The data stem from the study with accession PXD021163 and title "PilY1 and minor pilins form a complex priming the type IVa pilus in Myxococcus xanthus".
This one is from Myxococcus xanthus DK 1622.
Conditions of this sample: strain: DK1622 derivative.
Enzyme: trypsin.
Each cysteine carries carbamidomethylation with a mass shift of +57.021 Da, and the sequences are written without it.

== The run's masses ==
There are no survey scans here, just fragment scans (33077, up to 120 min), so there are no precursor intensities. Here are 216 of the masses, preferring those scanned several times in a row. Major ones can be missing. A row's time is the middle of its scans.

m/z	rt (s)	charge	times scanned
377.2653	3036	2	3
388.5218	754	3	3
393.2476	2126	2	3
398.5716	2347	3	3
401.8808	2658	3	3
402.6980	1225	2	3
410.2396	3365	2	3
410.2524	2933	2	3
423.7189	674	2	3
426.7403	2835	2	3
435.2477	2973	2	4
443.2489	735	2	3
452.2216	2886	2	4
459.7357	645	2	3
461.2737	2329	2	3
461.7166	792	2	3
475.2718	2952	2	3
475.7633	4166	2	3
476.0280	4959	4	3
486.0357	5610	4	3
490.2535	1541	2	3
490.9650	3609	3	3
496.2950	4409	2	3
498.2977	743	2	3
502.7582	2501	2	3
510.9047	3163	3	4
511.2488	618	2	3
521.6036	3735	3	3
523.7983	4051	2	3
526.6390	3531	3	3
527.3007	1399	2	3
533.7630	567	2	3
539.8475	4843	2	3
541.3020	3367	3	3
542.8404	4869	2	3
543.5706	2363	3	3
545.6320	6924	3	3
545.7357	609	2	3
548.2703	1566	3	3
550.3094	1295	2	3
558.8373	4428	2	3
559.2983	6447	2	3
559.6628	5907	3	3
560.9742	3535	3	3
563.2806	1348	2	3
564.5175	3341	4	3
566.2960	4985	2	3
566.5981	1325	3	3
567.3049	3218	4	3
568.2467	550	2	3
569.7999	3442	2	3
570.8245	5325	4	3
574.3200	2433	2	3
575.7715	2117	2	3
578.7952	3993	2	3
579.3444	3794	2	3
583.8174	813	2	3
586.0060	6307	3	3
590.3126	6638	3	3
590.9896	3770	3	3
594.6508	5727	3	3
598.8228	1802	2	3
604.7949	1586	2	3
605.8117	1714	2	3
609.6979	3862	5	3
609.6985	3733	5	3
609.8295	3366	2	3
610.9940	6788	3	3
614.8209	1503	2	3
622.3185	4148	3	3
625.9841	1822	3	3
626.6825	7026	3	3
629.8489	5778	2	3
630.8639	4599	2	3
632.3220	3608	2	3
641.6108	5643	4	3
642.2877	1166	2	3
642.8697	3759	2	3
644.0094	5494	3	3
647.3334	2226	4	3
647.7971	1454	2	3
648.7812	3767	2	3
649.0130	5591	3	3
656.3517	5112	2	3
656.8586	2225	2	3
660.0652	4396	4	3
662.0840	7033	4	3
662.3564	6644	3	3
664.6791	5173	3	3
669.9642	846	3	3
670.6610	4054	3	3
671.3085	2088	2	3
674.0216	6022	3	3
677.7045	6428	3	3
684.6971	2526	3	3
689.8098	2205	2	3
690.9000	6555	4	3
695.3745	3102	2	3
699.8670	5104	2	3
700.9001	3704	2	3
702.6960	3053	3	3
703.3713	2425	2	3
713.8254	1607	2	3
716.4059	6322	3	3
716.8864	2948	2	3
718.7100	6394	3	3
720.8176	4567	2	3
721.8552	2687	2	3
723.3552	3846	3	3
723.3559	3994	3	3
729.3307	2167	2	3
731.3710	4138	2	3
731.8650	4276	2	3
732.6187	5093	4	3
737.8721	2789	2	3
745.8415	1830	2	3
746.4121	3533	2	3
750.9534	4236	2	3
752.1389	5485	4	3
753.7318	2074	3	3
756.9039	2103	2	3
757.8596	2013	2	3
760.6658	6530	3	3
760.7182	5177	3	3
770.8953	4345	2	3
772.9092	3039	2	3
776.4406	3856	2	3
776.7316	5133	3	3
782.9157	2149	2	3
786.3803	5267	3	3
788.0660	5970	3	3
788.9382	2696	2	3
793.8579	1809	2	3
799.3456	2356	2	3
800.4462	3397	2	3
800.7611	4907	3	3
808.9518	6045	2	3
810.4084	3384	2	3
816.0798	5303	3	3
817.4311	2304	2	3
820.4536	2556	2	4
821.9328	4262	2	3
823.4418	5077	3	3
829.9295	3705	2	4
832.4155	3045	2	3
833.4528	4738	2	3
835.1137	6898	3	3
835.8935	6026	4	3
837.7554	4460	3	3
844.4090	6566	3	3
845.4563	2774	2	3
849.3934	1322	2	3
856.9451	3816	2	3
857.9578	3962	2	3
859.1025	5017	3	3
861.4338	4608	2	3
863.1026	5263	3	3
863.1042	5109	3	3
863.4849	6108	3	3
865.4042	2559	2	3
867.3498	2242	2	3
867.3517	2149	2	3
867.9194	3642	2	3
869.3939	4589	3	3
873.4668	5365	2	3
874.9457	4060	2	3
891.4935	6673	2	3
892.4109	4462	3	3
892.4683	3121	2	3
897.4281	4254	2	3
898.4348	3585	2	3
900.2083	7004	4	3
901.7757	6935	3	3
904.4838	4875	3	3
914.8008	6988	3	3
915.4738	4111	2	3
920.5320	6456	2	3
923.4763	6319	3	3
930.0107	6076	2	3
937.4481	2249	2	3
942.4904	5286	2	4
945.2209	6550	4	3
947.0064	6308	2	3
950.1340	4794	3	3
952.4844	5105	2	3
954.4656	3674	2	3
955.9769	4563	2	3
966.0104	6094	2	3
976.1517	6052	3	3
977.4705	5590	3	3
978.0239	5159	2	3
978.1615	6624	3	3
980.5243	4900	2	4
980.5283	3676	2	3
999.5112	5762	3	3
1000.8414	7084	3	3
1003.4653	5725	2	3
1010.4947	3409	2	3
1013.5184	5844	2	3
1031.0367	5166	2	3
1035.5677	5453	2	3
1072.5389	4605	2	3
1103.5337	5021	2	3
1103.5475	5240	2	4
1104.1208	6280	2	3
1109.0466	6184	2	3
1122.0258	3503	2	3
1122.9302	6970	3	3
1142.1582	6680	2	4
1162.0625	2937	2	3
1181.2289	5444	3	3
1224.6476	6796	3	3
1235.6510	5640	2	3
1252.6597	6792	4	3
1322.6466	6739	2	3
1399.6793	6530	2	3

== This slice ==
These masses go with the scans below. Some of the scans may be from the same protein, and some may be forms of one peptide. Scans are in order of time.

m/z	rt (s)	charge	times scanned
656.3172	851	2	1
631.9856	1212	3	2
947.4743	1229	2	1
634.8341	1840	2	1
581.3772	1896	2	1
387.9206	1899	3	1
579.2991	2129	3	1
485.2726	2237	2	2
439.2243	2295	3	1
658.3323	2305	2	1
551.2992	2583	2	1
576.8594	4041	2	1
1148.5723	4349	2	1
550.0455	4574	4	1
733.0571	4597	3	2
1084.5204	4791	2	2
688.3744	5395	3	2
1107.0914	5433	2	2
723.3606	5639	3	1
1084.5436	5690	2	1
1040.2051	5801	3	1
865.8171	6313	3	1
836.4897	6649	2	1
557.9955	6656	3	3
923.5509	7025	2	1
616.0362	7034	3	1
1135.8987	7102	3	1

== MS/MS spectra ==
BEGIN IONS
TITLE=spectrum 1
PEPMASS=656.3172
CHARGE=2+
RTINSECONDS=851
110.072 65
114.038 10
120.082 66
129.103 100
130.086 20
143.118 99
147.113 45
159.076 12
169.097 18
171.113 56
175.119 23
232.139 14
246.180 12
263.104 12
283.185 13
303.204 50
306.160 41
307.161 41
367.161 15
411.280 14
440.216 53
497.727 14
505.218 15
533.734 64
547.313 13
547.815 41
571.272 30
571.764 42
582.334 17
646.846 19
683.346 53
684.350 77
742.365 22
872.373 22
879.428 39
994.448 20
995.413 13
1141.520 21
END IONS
Proposed sequence: AVFDHCAAHGVK (0.99)
Protein: NAD-dependent epimerase/dehydratase domain-containing protein (MXAN_1595, Q1DBX6)
Peak identities: y1-H2O 129.103 | a2 143.118 | F immonium 120.082 | H immonium 110.072 | b10++ 533.734 | b2 171.113 | y8++ 440.216 | y3 303.204 | y1 147.113 | y8 879.428 | y10++ 571.272 | y7 742.365 | b8 872.373 | y10 1141.520 | y9 994.448 | y1-NH3 130.086 | y6 582.334 | b9++ 505.218 | y9++ 497.727 | y2 246.180 | internal-FD 263.104

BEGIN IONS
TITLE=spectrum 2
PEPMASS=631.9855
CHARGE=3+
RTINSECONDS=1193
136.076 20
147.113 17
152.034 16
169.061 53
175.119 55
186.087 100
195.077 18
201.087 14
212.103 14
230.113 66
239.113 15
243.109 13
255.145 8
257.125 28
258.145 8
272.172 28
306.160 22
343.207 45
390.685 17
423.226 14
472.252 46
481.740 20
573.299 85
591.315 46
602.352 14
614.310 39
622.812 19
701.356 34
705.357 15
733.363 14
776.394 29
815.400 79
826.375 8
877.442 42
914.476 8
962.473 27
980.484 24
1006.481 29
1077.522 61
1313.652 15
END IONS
Proposed sequence: TQLTHGPSGTVNQTEAPR (0.99)
Protein: OsmC/Ohr family protein (MXAN_2740, Q1D8R6)
Peak identities: y5 573.299 | y7 815.400 | b2 230.113 | y1 175.119 | y4 472.252 | y3 343.207 | y6 701.356 | y15++ 776.394 | y2 272.172 | b10-H2O 962.473 | b10 980.484 | b10-H2O++ 481.740 | y13 1313.652 | internal-TH 239.113 | b2-H2O 212.103 | internal-EA 201.087 | internal-NQ 243.109 | internal-GTV 258.145 | y8 914.476 | y2-NH3 255.145

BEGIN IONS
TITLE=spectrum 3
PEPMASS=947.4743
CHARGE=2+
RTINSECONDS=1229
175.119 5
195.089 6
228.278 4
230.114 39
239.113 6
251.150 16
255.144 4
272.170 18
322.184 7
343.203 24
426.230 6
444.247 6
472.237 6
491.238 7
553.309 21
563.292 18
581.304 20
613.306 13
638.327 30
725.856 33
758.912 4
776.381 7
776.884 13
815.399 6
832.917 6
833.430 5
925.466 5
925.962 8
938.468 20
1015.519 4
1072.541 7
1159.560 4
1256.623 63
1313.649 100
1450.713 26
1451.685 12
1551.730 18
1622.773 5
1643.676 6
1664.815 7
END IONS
The same neutral mass as scan 2, in a different charge state. The peaks in common include that scan's b2, y1, y2, y7 and y13.
Proposed sequence: TQLTHGPSGTVNQTEAPR (0.99)
Protein: OsmC/Ohr family protein (MXAN_2740, Q1D8R6)
Peak identities: y13 1313.649 | y12 1256.623 | b2 230.114 | y14++ 725.856 | b6 638.327 | y14 1450.713 | b3 343.203 | a5 553.309 | precursor-H2O++ 938.468 | b5 581.304 | y2 272.170 | b5-H2O 563.292 | b15 1551.730 | b15++ isotope 776.884 | y10 1072.541 | b15++ 776.381 | y16 1664.815 | internal-HG 195.089 | y7 815.399 | y16++ 832.917 | internal-TH 239.113 | b4 444.247 | b4-H2O 426.230 | y1 175.119 | b16 1622.773 | y9 1015.519 | y11 1159.560 | y2-NH3 255.144

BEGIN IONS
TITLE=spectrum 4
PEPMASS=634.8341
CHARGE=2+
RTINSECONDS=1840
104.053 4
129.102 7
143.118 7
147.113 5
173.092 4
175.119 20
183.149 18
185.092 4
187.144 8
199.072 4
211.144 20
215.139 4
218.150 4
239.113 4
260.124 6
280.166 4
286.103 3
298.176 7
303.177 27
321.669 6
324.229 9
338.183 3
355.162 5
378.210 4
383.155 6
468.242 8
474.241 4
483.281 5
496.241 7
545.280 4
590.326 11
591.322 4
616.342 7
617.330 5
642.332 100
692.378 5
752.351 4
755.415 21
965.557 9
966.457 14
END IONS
Proposed sequence: ESSPILPAGGQGR (0.99)
Protein: NAD-dependent epimerase/dehydratase domain-containing protein (MXAN_1595, Q1DBX6)
Peak identities: y7 642.332 | y8 755.415 | internal-PI 211.144 | y1 175.119 | internal-PI-CO 183.149 | internal-PIL 324.229 | y10 965.557 | b5-H2O 496.241 | internal-SPI 298.176 | y7++ 321.669 | b4-H2O 383.155 | y10++ 483.281 | internal-SPI-H2O 280.166 | b2-H2O 199.072 | y8++ 378.210 | internal-SP 185.092 | y6 545.280 | y5 474.241 | b3-H2O 286.103

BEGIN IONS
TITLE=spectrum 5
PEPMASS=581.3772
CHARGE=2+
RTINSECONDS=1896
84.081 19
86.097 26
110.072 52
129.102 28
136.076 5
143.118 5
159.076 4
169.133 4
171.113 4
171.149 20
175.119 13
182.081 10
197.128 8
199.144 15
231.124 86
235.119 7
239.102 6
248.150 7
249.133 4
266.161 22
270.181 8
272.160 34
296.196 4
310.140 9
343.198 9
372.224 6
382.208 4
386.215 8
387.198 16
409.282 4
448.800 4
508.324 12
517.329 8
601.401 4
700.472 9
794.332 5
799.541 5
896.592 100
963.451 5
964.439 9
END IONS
Proposed sequence: KHPVVLVLTR (0.99)
Protein: Transketolase (tkt, Q1CVV7)
Peak identities: y8 896.592 | H immonium 110.072 | L/I immonium 86.097 | b2 266.161 | internal-VV-CO 171.149 | K-NH3 immonium 84.081 | internal-VV 199.144 | y1 175.119 | y9-H2O++ 508.324 | y6 700.472 | internal-PV 197.128 | y9++ 517.329 | internal-HP 235.119 | b2-H2O 248.150 | y3-NH3 372.224 | y7 799.541 | y8++ 448.800 | internal-PVVL 409.282 | b2-NH3 249.133 | internal-PV-CO 169.133 | internal-PVV 296.196 | y5 601.401

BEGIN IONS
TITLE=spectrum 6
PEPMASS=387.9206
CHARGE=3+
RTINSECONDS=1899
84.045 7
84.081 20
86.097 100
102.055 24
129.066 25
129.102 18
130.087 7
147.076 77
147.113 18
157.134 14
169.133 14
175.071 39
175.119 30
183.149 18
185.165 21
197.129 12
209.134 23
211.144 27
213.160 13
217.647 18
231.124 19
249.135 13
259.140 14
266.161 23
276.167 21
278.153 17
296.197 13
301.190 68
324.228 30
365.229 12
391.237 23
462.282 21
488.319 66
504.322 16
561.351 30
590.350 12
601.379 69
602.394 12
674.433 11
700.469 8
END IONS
Same neutral mass as scan 5, in a different charge state and at about the same time. Shared peaks include that scan's b2, y1 and y6.
Proposed sequence: KHPVVLVLTR (0.99)
Protein: Transketolase (tkt, Q1CVV7)
Peak identities: L/I immonium 86.097 | y4 488.319 | y1 175.119 | b5 561.351 | b2 266.161 | y2 276.167 | b4 462.282 | K-NH3 immonium 84.081 | y2-NH3 259.140 | b2-NH3 249.135 | internal-PVV 296.197 | b6 674.433 | y6 700.469

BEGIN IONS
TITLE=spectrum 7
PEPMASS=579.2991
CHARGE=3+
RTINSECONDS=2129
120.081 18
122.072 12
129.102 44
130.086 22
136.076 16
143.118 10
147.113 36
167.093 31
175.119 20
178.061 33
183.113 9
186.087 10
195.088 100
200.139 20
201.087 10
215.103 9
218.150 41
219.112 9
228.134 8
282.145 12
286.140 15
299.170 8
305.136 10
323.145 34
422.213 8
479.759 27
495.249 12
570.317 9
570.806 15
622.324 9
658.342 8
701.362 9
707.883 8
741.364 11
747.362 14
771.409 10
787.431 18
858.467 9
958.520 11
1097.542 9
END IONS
Proposed sequence: GHQVAGIDTRPWAEAK (0.99)
Protein: NAD-dependent epimerase/dehydratase domain-containing protein (MXAN_1595, Q1DBX6)
Peak identities: b2 195.088 | y1-H2O 129.102 | y2 218.150 | y1 147.113 | b3 323.145 | a2 167.093 | y8++ 479.759 | y1-NH3 130.086 | y2-H2O 200.139 | internal-GID 286.140 | y8 958.520 | internal-AE 201.087 | y14++ 771.409 | b3-H2O 305.136 | y6 701.362 | y11++ 622.324 | internal-QVA 299.170 | internal-QV 228.134 | b4 422.213

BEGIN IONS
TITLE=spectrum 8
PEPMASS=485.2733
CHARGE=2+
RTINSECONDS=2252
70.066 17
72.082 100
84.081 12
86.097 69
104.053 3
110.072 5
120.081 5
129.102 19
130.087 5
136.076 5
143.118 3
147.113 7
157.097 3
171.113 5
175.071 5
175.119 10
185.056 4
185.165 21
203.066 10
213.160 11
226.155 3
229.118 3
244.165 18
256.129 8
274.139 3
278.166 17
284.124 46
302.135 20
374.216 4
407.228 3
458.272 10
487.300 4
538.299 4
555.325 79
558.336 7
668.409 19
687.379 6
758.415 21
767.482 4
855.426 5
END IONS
Proposed sequence: DSVLPPSVR (0.99)
Protein: Transketolase (tkt, Q1CVV7)
Peak identities: V immonium 72.082 | y5 555.325 | L/I immonium 86.097 | b3-H2O 284.124 | internal-VL-CO 185.165 | b3 302.135 | y6 668.409 | y5++ 278.166 | P immonium 70.066 | internal-VL 213.160 | b2 203.066 | y1 175.119 | y4 458.272 | a2 175.071 | y5-NH3 538.299 | b2-H2O 185.056 | y7 767.482 | a3 274.139

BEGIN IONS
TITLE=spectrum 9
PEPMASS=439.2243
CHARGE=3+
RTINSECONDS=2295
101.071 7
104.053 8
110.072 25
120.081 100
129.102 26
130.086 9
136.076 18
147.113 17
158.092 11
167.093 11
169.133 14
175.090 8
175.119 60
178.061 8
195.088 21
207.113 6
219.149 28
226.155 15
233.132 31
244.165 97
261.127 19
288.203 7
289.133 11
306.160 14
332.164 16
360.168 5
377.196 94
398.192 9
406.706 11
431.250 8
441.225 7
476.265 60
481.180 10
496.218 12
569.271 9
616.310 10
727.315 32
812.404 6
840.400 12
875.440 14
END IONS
Proposed sequence: FVGHDGNIVAMR (0.99)
Protein: Transketolase (tkt, Q1CVV7)
Peak identities: F immonium 120.081 | y3 377.196 | y1 175.119 | y4 476.265 | b7 727.315 | a2 219.149 | H immonium 110.072 | internal-GH 195.088 | y8 875.440 | y2 306.160 | b8 840.400 | internal-GH-CO 167.093 | y2-NH3 289.133 | y1-NH3 158.092 | M immonium 104.053 | b4 441.225 | a8 812.404 | y3-NH3 360.168

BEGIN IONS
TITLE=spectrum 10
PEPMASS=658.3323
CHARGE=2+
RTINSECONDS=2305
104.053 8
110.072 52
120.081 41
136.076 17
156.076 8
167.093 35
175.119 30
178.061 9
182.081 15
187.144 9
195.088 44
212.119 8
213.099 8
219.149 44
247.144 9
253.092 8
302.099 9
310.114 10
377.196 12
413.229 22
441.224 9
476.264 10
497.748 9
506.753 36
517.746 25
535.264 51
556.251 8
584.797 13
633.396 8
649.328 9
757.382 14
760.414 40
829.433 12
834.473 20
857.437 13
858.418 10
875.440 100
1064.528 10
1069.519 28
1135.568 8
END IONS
Same neutral mass as scan 9, at another charge and at about the same time. The peaks in common include that scan's b4, y1, y3, y4 and y8.
Proposed sequence: FVGHDGNIVAMR (0.99)
Protein: Transketolase (tkt, Q1CVV7)
Peak identities: y8 875.440 | H immonium 110.072 | y10++ 535.264 | internal-GH 195.088 | a2 219.149 | F immonium 120.081 | y7 760.414 | y9++ 506.753 | internal-GH-CO 167.093 | y1 175.119 | y10 1069.519 | a4 413.229 | y11++ 584.797 | y8-H2O 857.437 | y3 377.196 | y8-NH3 858.418 | internal-GHD 310.114 | y4 476.264 | b4 441.224 | b2 247.144 | y9-H2O++ 497.748 | precursor-H2O++ 649.328 | internal-HD 253.092 | b5 556.251 | M immonium 104.053

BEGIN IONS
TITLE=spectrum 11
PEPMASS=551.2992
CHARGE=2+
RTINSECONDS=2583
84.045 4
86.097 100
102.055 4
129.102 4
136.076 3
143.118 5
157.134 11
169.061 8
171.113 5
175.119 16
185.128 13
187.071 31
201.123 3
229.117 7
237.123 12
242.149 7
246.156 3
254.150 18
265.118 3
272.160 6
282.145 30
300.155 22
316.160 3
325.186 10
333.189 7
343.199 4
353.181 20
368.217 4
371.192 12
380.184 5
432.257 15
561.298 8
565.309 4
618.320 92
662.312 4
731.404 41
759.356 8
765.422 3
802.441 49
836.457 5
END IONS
Proposed sequence: EGIALGEVSAR (0.99)
Protein: OsmC/Ohr family protein (MXAN_2740, Q1D8R6)
Peak identities: L/I immonium 86.097 | y6 618.320 | y8 802.441 | y7 731.404 | b2 187.071 | b3-H2O 282.145 | b3 300.155 | b4-H2O 353.181 | y1 175.119 | y4 432.257 | internal-IA 185.128 | b4 371.192 | internal-IA-CO 157.134 | y5 561.298 | b2-H2O 169.061 | y3 333.189 | internal-EV 229.117 | internal-GIA 242.149 | a3 272.160 | internal-GI 171.113 | internal-GI-CO 143.118 | a1 102.055 | E-H2O immonium 84.045 | a4 343.199 | internal-EV-CO 201.123 | y3-NH3 316.160 | y2 246.156

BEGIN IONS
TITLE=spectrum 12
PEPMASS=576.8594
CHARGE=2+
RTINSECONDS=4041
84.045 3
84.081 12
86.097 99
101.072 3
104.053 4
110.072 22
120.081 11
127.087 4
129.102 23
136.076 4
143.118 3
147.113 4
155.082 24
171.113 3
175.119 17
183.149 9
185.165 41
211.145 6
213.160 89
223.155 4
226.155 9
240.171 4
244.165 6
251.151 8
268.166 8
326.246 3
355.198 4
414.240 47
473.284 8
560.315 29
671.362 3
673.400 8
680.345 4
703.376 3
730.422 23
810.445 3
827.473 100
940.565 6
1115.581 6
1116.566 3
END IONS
Proposed sequence: VLIPGISGGIAR (0.99)
Protein: NAD-dependent epimerase/dehydratase domain-containing protein (MXAN_1595, Q1DBX6)
Peak identities: y9 827.473 | L/I immonium 86.097 | b2 213.160 | y9++ 414.240 | a2 185.165 | y6 560.315 | internal-PG 155.082 | y8 730.422 | y1 175.119 | internal-IP-CO 183.149 | y5 473.284 | internal-IPG 268.166 | y7 673.400 | y10 940.565 | internal-IP 211.145 | internal-PG-CO 127.087 | internal-PGIS 355.198 | internal-GI 171.113 | y9-NH3 810.445 | internal-GI-CO 143.118 | b3 326.246

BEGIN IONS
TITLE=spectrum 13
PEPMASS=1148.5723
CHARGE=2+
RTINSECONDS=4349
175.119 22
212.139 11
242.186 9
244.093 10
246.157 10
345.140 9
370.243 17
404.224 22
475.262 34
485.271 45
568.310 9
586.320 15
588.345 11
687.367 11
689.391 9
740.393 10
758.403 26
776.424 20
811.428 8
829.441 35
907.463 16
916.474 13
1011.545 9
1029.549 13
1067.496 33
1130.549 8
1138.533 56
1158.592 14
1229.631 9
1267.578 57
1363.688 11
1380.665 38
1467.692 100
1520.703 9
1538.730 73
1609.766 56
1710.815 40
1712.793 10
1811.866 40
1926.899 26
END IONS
Proposed sequence: KIQDTTAASLEACMSTIAGTAR (0.99)
Protein: Large ribosomal subunit protein uL11 (rplK, Q1D7U7)
Peak identities: y14 1467.692 | y15 1538.730 | y12 1267.578 | y11 1138.533 | y16 1609.766 | b4 485.271 | y18 1811.866 | y17 1710.815 | y13 1380.665 | b8 829.441 | y5 475.262 | y10 1067.496 | b7 758.403 | y19 1926.899 | y4 404.224 | y1 175.119 | y8 776.424 | b3 370.243 | y9 907.463 | b5 586.320 | b11 1158.592 | b9 916.474 | b10 1029.549 | b6 687.367 | y6 588.345 | y2 246.157 | internal-QD 244.093 | b7-H2O 740.393 | b5-H2O 568.310 | y7 689.391 | b12 1229.631 | b14 1520.703 | internal-QDT 345.140 | b2 242.186 | b10-H2O 1011.545 | b8-H2O 811.428

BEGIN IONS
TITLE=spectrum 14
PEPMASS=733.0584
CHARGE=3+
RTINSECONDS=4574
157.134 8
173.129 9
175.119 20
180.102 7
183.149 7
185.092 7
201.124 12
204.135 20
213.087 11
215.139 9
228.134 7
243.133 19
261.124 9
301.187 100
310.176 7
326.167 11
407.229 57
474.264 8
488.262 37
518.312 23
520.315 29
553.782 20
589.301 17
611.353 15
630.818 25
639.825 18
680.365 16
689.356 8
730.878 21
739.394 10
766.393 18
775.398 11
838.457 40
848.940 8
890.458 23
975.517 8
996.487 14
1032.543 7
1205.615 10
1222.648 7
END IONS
Proposed sequence: WRPEAVVHMATVTAFTVPGK (0.99)
Protein: NAD-dependent epimerase/dehydratase domain-containing protein (MXAN_1595, Q1DBX6)
Peak identities: y3 301.187 | b7 838.457 | b8++ 488.262 | b11-H2O++ 630.818 | b16-H2O++ 890.458 | b13-H2O++ 730.878 | b9++ 553.782 | y2 204.135 | b14-H2O++ 766.393 | b11++ 639.825 | b10++ 589.301 | y13++ 680.365 | internal-TV 201.124 | b14++ 775.398 | b6 739.394 | y12-NH3 1205.615 | internal-TV-CO 173.129 | b12++ 689.356 | b15++ 848.940 | b8 975.517 | y12 1222.648

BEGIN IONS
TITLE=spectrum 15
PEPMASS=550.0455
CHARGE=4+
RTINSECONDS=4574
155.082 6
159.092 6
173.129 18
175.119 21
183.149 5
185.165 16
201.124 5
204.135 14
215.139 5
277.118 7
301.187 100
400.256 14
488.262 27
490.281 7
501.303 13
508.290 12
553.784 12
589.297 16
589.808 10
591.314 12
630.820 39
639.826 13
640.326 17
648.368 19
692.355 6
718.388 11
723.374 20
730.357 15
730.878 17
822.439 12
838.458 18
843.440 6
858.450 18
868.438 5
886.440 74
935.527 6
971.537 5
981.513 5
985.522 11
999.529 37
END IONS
The same neutral mass as scan 14, at another charge and at about the same time. The peaks in common include that scan's b7, b8++, b9++, b10++, b11++, y2 and y3.
Proposed sequence: WRPEAVVHMATVTAFTVPGK (0.99)
Protein: NAD-dependent epimerase/dehydratase domain-containing protein (MXAN_1595, Q1DBX6)
Peak identities: y3 301.187 | b11-H2O++ 630.820 | b8++ 488.262 | y6 648.368 | internal-TV-CO 173.129 | b7 838.458 | b5 640.326 | b13-H2O++ 730.878 | b10++ 589.297 | y2 204.135 | y4 400.256 | b11++ 639.826 | y5 501.303 | b9++ 553.784 | internal-PG 155.082 | W immonium 159.092 | internal-TV 201.124

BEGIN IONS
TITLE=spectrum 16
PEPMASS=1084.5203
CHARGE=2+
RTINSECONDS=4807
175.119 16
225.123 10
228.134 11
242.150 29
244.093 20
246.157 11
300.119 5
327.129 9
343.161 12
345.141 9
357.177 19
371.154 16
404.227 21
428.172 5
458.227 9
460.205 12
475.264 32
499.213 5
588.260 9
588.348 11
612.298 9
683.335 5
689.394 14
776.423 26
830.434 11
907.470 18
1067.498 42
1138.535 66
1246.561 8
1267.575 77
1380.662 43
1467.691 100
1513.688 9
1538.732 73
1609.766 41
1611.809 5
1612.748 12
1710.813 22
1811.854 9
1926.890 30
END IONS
Relative to scan 13, this peptide measures about 128.10 Da lighter. The peaks in common include scan 13's y12, y13, y14, y15, y16, y17, y18 and y19. Shifted by that mass: that scan's b4 to 357.177 (b3 here), b5 to 458.227 (b4 here).
Proposed sequence: IQDTTAASLEACMSTIAGTAR (0.99)
Protein: Large ribosomal subunit protein uL11 (rplK, Q1D7U7)
Peak identities: y14 1467.691 | y12 1267.575 | y15 1538.732 | y11 1138.535 | y13 1380.662 | y10 1067.498 | y16 1609.766 | y5 475.264 | y19 1926.890 | b2 242.150 | y8 776.423 | y17 1710.813 | y4 404.227 | internal-QD 244.093 | b3 357.177 | y9 907.470 | y1 175.119 | y7 689.394 | y2 246.157 | y6 588.348 | b2-NH3 225.123 | b4 458.227 | b6-H2O 612.298 | internal-QDT-H2O 327.129 | internal-QDT 345.141 | y18 1811.854 | b7-H2O 683.335

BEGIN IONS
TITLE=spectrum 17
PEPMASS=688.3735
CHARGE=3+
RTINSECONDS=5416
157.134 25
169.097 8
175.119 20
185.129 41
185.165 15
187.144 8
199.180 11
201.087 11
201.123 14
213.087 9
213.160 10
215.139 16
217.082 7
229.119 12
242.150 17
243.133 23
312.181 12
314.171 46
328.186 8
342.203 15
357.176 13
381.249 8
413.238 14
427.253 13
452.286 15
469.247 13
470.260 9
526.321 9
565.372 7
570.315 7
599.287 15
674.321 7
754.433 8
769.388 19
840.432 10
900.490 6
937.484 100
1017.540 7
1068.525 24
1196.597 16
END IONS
Proposed sequence: IAELVLDIQMPAGLSAEHR (0.99)
Protein: OsmC/Ohr family protein (MXAN_2740, Q1D8R6)
Peak identities: y9 937.484 | b3 314.171 | b2 185.129 | a2 157.134 | y10 1068.525 | internal-EL 243.133 | y1 175.119 | y7 769.388 | internal-IQ 242.150 | y11 1196.597 | internal-EL-CO 215.139 | y5 599.287 | internal-ELV 342.203 | internal-LV-CO 185.165 | internal-AELV 413.238 | internal-LS 201.123 | y9++ 469.247 | internal-DIQ 357.176 | b4 427.253 | y2 312.181 | internal-LD 229.119 | internal-AE 201.087 | y8 840.432 | internal-LV 213.160 | internal-LDIQ 470.260 | b5 526.321 | internal-PA 169.097 | b7 754.433 | internal-VLD 328.186

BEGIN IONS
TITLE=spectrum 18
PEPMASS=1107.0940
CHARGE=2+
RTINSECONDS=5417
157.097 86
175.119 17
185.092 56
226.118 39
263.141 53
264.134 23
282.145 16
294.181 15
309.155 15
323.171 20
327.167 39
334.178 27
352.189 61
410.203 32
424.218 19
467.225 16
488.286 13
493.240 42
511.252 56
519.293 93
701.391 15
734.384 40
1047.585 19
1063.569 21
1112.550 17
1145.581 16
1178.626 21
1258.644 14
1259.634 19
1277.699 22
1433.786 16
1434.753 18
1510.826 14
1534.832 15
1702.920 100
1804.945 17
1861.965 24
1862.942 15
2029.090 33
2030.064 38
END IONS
Proposed sequence: SPPQTPATGVVMTLVSQPQFK (0.90)
Protein: OsmC/Ohr family protein (MXAN_2740, Q1D8R6)
Peak identities: y16 1702.920 | y4 519.293 | a2 157.097 | b5 511.252 | b2 185.092 | b5-H2O 493.240 | y6 734.384 | internal-PQT 327.167 | internal-PQ 226.118 | y19 2029.090 | b4 410.203 | b3-H2O 264.134 | y11 1277.699 | y10 1178.626 | y20++ 1063.569 | internal-PPQ 323.171 | y9 1047.585 | internal-PPQT 424.218 | y13 1433.786 | b3 282.145 | y14 1534.832 | internal-PQT-H2O 309.155 | y2 294.181

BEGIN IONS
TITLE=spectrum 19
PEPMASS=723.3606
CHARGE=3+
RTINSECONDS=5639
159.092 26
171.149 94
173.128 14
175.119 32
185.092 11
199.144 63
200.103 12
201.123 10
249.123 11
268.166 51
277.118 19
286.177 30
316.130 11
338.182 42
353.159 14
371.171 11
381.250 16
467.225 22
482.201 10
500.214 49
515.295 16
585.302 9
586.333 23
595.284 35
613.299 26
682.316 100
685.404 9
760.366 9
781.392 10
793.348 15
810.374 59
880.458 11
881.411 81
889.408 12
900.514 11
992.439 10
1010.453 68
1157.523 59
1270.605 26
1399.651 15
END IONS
Proposed sequence: VVSLPSWELFEAQSQEYR (0.99)
Protein: Transketolase (tkt, Q1CVV7)
Peak identities: y5 682.316 | a2 171.149 | y7 881.411 | y8 1010.453 | b2 199.144 | y6 810.374 | y9 1157.523 | b3-H2O 268.166 | internal-PSWE 500.214 | y2 338.182 | y4 595.284 | y1 175.119 | b3 286.177 | internal-PSWEL 613.299 | W immonium 159.092 | y10 1270.605 | y3 467.225 | internal-FE 277.118 | b4-H2O 381.250 | y11 1399.651 | y6-NH3 793.348 | internal-SL-CO 173.128 | internal-PSW-H2O 353.159 | internal-AQ 200.103 | internal-PSW 371.171 | internal-FE-CO 249.123 | internal-PS 185.092 | internal-WE 316.130 | b8-H2O 880.458 | y8-H2O 992.439 | internal-SL 201.123 | internal-PSWELF 760.366

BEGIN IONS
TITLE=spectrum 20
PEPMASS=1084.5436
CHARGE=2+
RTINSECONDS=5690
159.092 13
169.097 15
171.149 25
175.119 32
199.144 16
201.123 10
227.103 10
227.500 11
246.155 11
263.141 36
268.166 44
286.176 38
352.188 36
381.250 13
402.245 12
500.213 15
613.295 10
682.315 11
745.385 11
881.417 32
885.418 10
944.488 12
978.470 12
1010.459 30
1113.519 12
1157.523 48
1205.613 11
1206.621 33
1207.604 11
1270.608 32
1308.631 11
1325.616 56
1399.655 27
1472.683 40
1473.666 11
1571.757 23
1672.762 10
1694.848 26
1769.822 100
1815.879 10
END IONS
Same neutral mass as scan 19, at another charge. The peaks in common include scan 19's b3, y1, y5, y7, y8, y9, y10 and y11.
Proposed sequence: VVSLPSWELFEAQSQEYR (0.90)
Protein: Transketolase (tkt, Q1CVV7)
Peak identities: y14 1769.822 | y9 1157.523 | b3-H2O 268.166 | b3 286.176 | y1 175.119 | y10 1270.608 | y7 881.417 | y8 1010.459 | y11 1399.655 | a2 171.149 | b2 199.144 | internal-PSWE 500.213 | W immonium 159.092 | b4-H2O 381.250 | y5 682.315 | y13 1672.762 | y14++ 885.418 | internal-PSWEL 613.295 | internal-SL 201.123

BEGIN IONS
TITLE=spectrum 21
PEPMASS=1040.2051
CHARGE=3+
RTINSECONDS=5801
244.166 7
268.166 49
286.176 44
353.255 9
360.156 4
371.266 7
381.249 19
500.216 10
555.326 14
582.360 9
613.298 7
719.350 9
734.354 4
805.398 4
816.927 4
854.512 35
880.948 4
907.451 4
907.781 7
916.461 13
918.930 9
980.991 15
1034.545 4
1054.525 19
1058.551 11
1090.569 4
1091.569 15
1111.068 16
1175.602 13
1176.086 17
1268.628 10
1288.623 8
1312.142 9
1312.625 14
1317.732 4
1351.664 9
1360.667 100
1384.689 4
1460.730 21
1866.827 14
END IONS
Proposed sequence: VVSLPSWELFEAQSQEYRDSVLPPSVR (0.99)
Protein: Transketolase (tkt, Q1CVV7)
Peak identities: y23++ 1360.667 | b3-H2O 268.166 | b3 286.176 | y8 854.512 | y25++ 1460.730 | y18++ 1054.525 | b4-H2O 381.249 | y19++ 1111.068 | y17++ 980.991 | y5 555.326 | y16++ 916.461 | y20++ 1175.602 | internal-PSWE 500.216 | y21++ 1268.628 | y22++ 1312.142 | y23-H2O++ 1351.664 | internal-PSWEL 613.298 | y15++ 880.948 | y14++ 816.927

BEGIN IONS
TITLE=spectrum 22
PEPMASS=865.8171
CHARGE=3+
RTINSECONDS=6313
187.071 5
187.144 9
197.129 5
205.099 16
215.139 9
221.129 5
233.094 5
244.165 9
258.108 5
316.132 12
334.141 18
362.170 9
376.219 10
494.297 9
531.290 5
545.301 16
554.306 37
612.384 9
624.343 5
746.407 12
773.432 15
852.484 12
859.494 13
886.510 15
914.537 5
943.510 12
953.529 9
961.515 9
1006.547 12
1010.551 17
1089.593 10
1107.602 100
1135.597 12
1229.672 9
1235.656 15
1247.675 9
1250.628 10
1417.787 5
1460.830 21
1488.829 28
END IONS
Proposed sequence: MTTAVLRLPYTLGAPGTGTLSSFLK (0.90)
Protein: NAD-dependent epimerase/dehydratase domain-containing protein (MXAN_1595, Q1DBX6)
Peak identities: y11 1107.602 | y11++ 554.306 | b14 1488.829 | a14 1460.830 | b3 334.141 | y10 1010.551 | a2 205.099 | y11-H2O++ 545.301 | b7 773.432 | b8 886.510 | y13 1235.656 | b3-H2O 316.132 | y8 852.484 | y11-H2O 1089.593 | internal-PYT 362.170 | y9 953.529 | b11 1247.675 | b11-H2O 1229.672 | internal-TL 215.139 | internal-TL-CO 187.144 | y4 494.297 | internal-TL-H2O 197.129 | b2 233.094 | b13 1417.787 | b11++ 624.343

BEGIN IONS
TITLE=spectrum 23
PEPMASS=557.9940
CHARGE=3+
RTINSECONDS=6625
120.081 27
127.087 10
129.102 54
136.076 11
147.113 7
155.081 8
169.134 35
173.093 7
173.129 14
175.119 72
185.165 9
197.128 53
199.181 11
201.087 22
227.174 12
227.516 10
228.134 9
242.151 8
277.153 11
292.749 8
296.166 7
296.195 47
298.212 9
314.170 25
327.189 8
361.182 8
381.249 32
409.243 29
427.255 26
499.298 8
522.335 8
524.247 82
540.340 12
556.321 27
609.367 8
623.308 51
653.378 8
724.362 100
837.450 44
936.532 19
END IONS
Proposed sequence: EALIIPVVITVYADR (0.99)
Protein: Large ribosomal subunit protein uL11 (rplK, Q1D7U7)
Peak identities: y6 724.362 | y4 524.247 | y1 175.119 | internal-PV 197.128 | y5 623.308 | internal-PVV 296.195 | y7 837.450 | internal-PV-CO 169.134 | b4-H2O 409.243 | b4 427.255 | b3 314.170 | b2 201.087 | internal-LI 227.174 | b5 540.340 | internal-LI-CO 199.181 | Y immonium 136.076 | internal-ALI 298.212 | y3 361.182 | b5-H2O 522.335 | a2 173.093

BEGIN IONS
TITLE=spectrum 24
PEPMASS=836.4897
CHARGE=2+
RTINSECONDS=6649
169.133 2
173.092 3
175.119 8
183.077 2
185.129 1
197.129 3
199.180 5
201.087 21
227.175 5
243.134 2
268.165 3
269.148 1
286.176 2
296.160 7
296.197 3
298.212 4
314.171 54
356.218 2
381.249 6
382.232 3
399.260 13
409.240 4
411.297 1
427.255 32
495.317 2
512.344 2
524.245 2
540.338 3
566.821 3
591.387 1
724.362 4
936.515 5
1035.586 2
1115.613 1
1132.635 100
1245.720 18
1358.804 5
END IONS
Same neutral mass as scan 23, in a different charge state and at about the same time. The peaks in common include that scan's b2, b3, b4, b5, y1, y4 and y6.
Proposed sequence: EALIIPVVITVYADR (0.99)
Protein: Large ribosomal subunit protein uL11 (rplK, Q1D7U7)
Peak identities: y10 1132.635 | b3 314.171 | b4 427.255 | b2 201.087 | y11 1245.720 | a4 399.260 | y1 175.119 | b3-H2O 296.160 | internal-LI 227.175 | y12 1358.804 | y8 936.515 | internal-LI-CO 199.180 | b4-H2O 409.240 | y6 724.362 | internal-ALI 298.212 | internal-PV 197.129 | internal-PVV 296.197 | a2 173.092 | y10++ 566.821 | b5 540.338 | internal-PV-CO 169.133 | y9 1035.586 | a5 512.344 | b2-H2O 183.077 | a3 286.176 | y4 524.245 | internal-AL 185.129 | internal-ALII 411.297 | y10-NH3 1115.613

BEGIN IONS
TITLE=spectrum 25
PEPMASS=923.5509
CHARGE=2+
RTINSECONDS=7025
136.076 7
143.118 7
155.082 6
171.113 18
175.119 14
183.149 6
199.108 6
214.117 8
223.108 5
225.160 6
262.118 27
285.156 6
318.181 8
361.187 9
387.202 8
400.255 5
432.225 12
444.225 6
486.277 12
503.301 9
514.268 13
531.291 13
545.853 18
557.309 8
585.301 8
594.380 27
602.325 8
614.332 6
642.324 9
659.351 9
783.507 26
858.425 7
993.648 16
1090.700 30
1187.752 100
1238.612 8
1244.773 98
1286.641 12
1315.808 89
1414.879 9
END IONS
Proposed sequence: GLFNVAGPPPIPLSVIVR (0.99)
Protein: NAD-dependent epimerase/dehydratase domain-containing protein (MXAN_1595, Q1DBX6)
Peak identities: y11 1187.752 | y12 1244.773 | y13 1315.808 | y10 1090.700 | internal-FN 262.118 | y11++ 594.380 | y7 783.507 | y10++ 545.853 | b2 171.113 | y9 993.648 | y1 175.119 | b5-NH3 514.268 | b5 531.291 | b4 432.225 | y14 1414.879 | b7-NH3 642.324 | a5 503.301 | b7 659.351 | internal-FNV 361.187 | b3 318.181 | internal-NV 214.117 | b6 602.325 | b6-NH3 585.301 | a2 143.118 | internal-NVA 285.156 | internal-GP 155.082

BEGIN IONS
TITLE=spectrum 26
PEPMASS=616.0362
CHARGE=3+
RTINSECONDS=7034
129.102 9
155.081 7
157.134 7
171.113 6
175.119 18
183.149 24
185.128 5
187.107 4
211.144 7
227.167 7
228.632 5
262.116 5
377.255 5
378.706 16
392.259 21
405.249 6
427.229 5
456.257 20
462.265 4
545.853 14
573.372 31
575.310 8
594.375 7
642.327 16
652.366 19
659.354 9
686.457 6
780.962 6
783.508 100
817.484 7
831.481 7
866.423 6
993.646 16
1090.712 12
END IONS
Same neutral mass as scan 25, at another charge and at about the same time. Recurring here: that scan's b2, b7, y1, y7, y9, y10, y10++ and y11++.
Proposed sequence: GLFNVAGPPPIPLSVIVR (0.90)
Protein: NAD-dependent epimerase/dehydratase domain-containing protein (MXAN_1595, Q1DBX6)
Peak identities: y7 783.508 | y5 573.372 | internal-PI-CO 183.149 | y7++ 392.259 | y1 175.119 | y9 993.646 | b7-NH3 642.327 | y10++ 545.853 | y10 1090.712 | b7 659.354 | internal-GP 155.081 | y11++ 594.375 | internal-PI 211.144 | y6 686.457 | b2 171.113 | internal-PPPI 405.249 | internal-SV 187.107

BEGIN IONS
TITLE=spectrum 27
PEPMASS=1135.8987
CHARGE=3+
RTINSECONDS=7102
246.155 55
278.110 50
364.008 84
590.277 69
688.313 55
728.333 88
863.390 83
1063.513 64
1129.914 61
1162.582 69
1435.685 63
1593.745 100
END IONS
Proposed sequence: GGYVLSEAEGGKPEVILIGTGSEVSLCLDAQEK (0.60)
Protein: Transketolase (tkt, Q1CVV7), if the peptide is right
Peak identities: y15 1593.745 | y7 863.390 | y10 1162.582 | y5 590.277 | y9 1063.513 | y13 1435.685 | precursor-H2O+++ 1129.914 | b3 278.110

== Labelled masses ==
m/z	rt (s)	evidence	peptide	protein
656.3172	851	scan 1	AVFDHCAAHGVK	NAD-dependent epimerase/dehydratase domain-containing protein (Q1DBX6)
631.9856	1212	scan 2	TQLTHGPSGTVNQTEAPR	OsmC/Ohr family protein (Q1D8R6)
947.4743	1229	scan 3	TQLTHGPSGTVNQTEAPR	OsmC/Ohr family protein (Q1D8R6)
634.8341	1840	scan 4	ESSPILPAGGQGR	NAD-dependent epimerase/dehydratase domain-containing protein (Q1DBX6)
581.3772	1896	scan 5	KHPVVLVLTR	tkt
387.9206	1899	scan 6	KHPVVLVLTR	tkt
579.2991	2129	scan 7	GHQVAGIDTRPWAEAK	NAD-dependent epimerase/dehydratase domain-containing protein (Q1DBX6)
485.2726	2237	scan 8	DSVLPPSVR	tkt
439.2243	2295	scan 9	FVGHDGNIVAMR	tkt
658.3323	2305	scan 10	FVGHDGNIVAMR	tkt
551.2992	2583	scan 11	EGIALGEVSAR	OsmC/Ohr family protein (Q1D8R6)
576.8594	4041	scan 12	VLIPGISGGIAR	NAD-dependent epimerase/dehydratase domain-containing protein (Q1DBX6)
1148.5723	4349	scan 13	KIQDTTAASLEACMSTIAGTAR	rplK
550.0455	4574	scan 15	WRPEAVVHMATVTAFTVPGK	NAD-dependent epimerase/dehydratase domain-containing protein (Q1DBX6)
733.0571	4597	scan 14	WRPEAVVHMATVTAFTVPGK	NAD-dependent epimerase/dehydratase domain-containing protein (Q1DBX6)
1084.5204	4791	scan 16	IQDTTAASLEACMSTIAGTAR	rplK
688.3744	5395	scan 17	IAELVLDIQMPAGLSAEHR	OsmC/Ohr family protein (Q1D8R6)
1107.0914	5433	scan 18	SPPQTPATGVVMTLVSQPQFK	OsmC/Ohr family protein (Q1D8R6)
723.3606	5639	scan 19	VVSLPSWELFEAQSQEYR	tkt
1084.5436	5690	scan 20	VVSLPSWELFEAQSQEYR	tkt
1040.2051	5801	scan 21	VVSLPSWELFEAQSQEYRDSVLPPSVR	tkt
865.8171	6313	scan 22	MTTAVLRLPYTLGAPGTGTLSSFLK	NAD-dependent epimerase/dehydratase domain-containing protein (Q1DBX6)
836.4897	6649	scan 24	EALIIPVVITVYADR	rplK
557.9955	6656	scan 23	EALIIPVVITVYADR	rplK
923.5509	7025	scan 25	GLFNVAGPPPIPLSVIVR	NAD-dependent epimerase/dehydratase domain-containing protein (Q1DBX6)
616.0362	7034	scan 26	GLFNVAGPPPIPLSVIVR	NAD-dependent epimerase/dehydratase domain-containing protein (Q1DBX6)
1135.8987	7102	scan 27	GGYVLSEAEGGKPEVILIGTGSEVSLCLDAQEK (uncertain)	tkt, if the peptide is right

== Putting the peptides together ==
- Scans 1, 4, 7, 12, 14, 15, 22, 25 and 26: 7 peptides of NAD-dependent epimerase/dehydratase domain-containing protein (MXAN_1595, Q1DBX6). These scans cover residues 3-14, 24-39, 62-81, 93-104, 160-184, 220-237 and 303-315 of its 315 residues.
- Scans 2, 3, 11, 17 and 18: 4 peptides of OsmC/Ohr family protein (MXAN_2740, Q1D8R6). These scans cover residues 2-40, 74-84 and 96-114 of its 144 residues.
- Scans 5, 6, 8, 9, 10, 19, 20 and 21: 5 peptides of Transketolase (tkt, Q1CVV7). These scans cover residues 526-535, 597-623 and 639-650 of its 687 residues. Scan 27 may belong here too.
- Scans 13, 16, 23 and 24: 3 peptides of Large ribosomal subunit protein uL11 (rplK, Q1D7U7). These scans cover residues 51-65 and 119-140 of its 148 residues.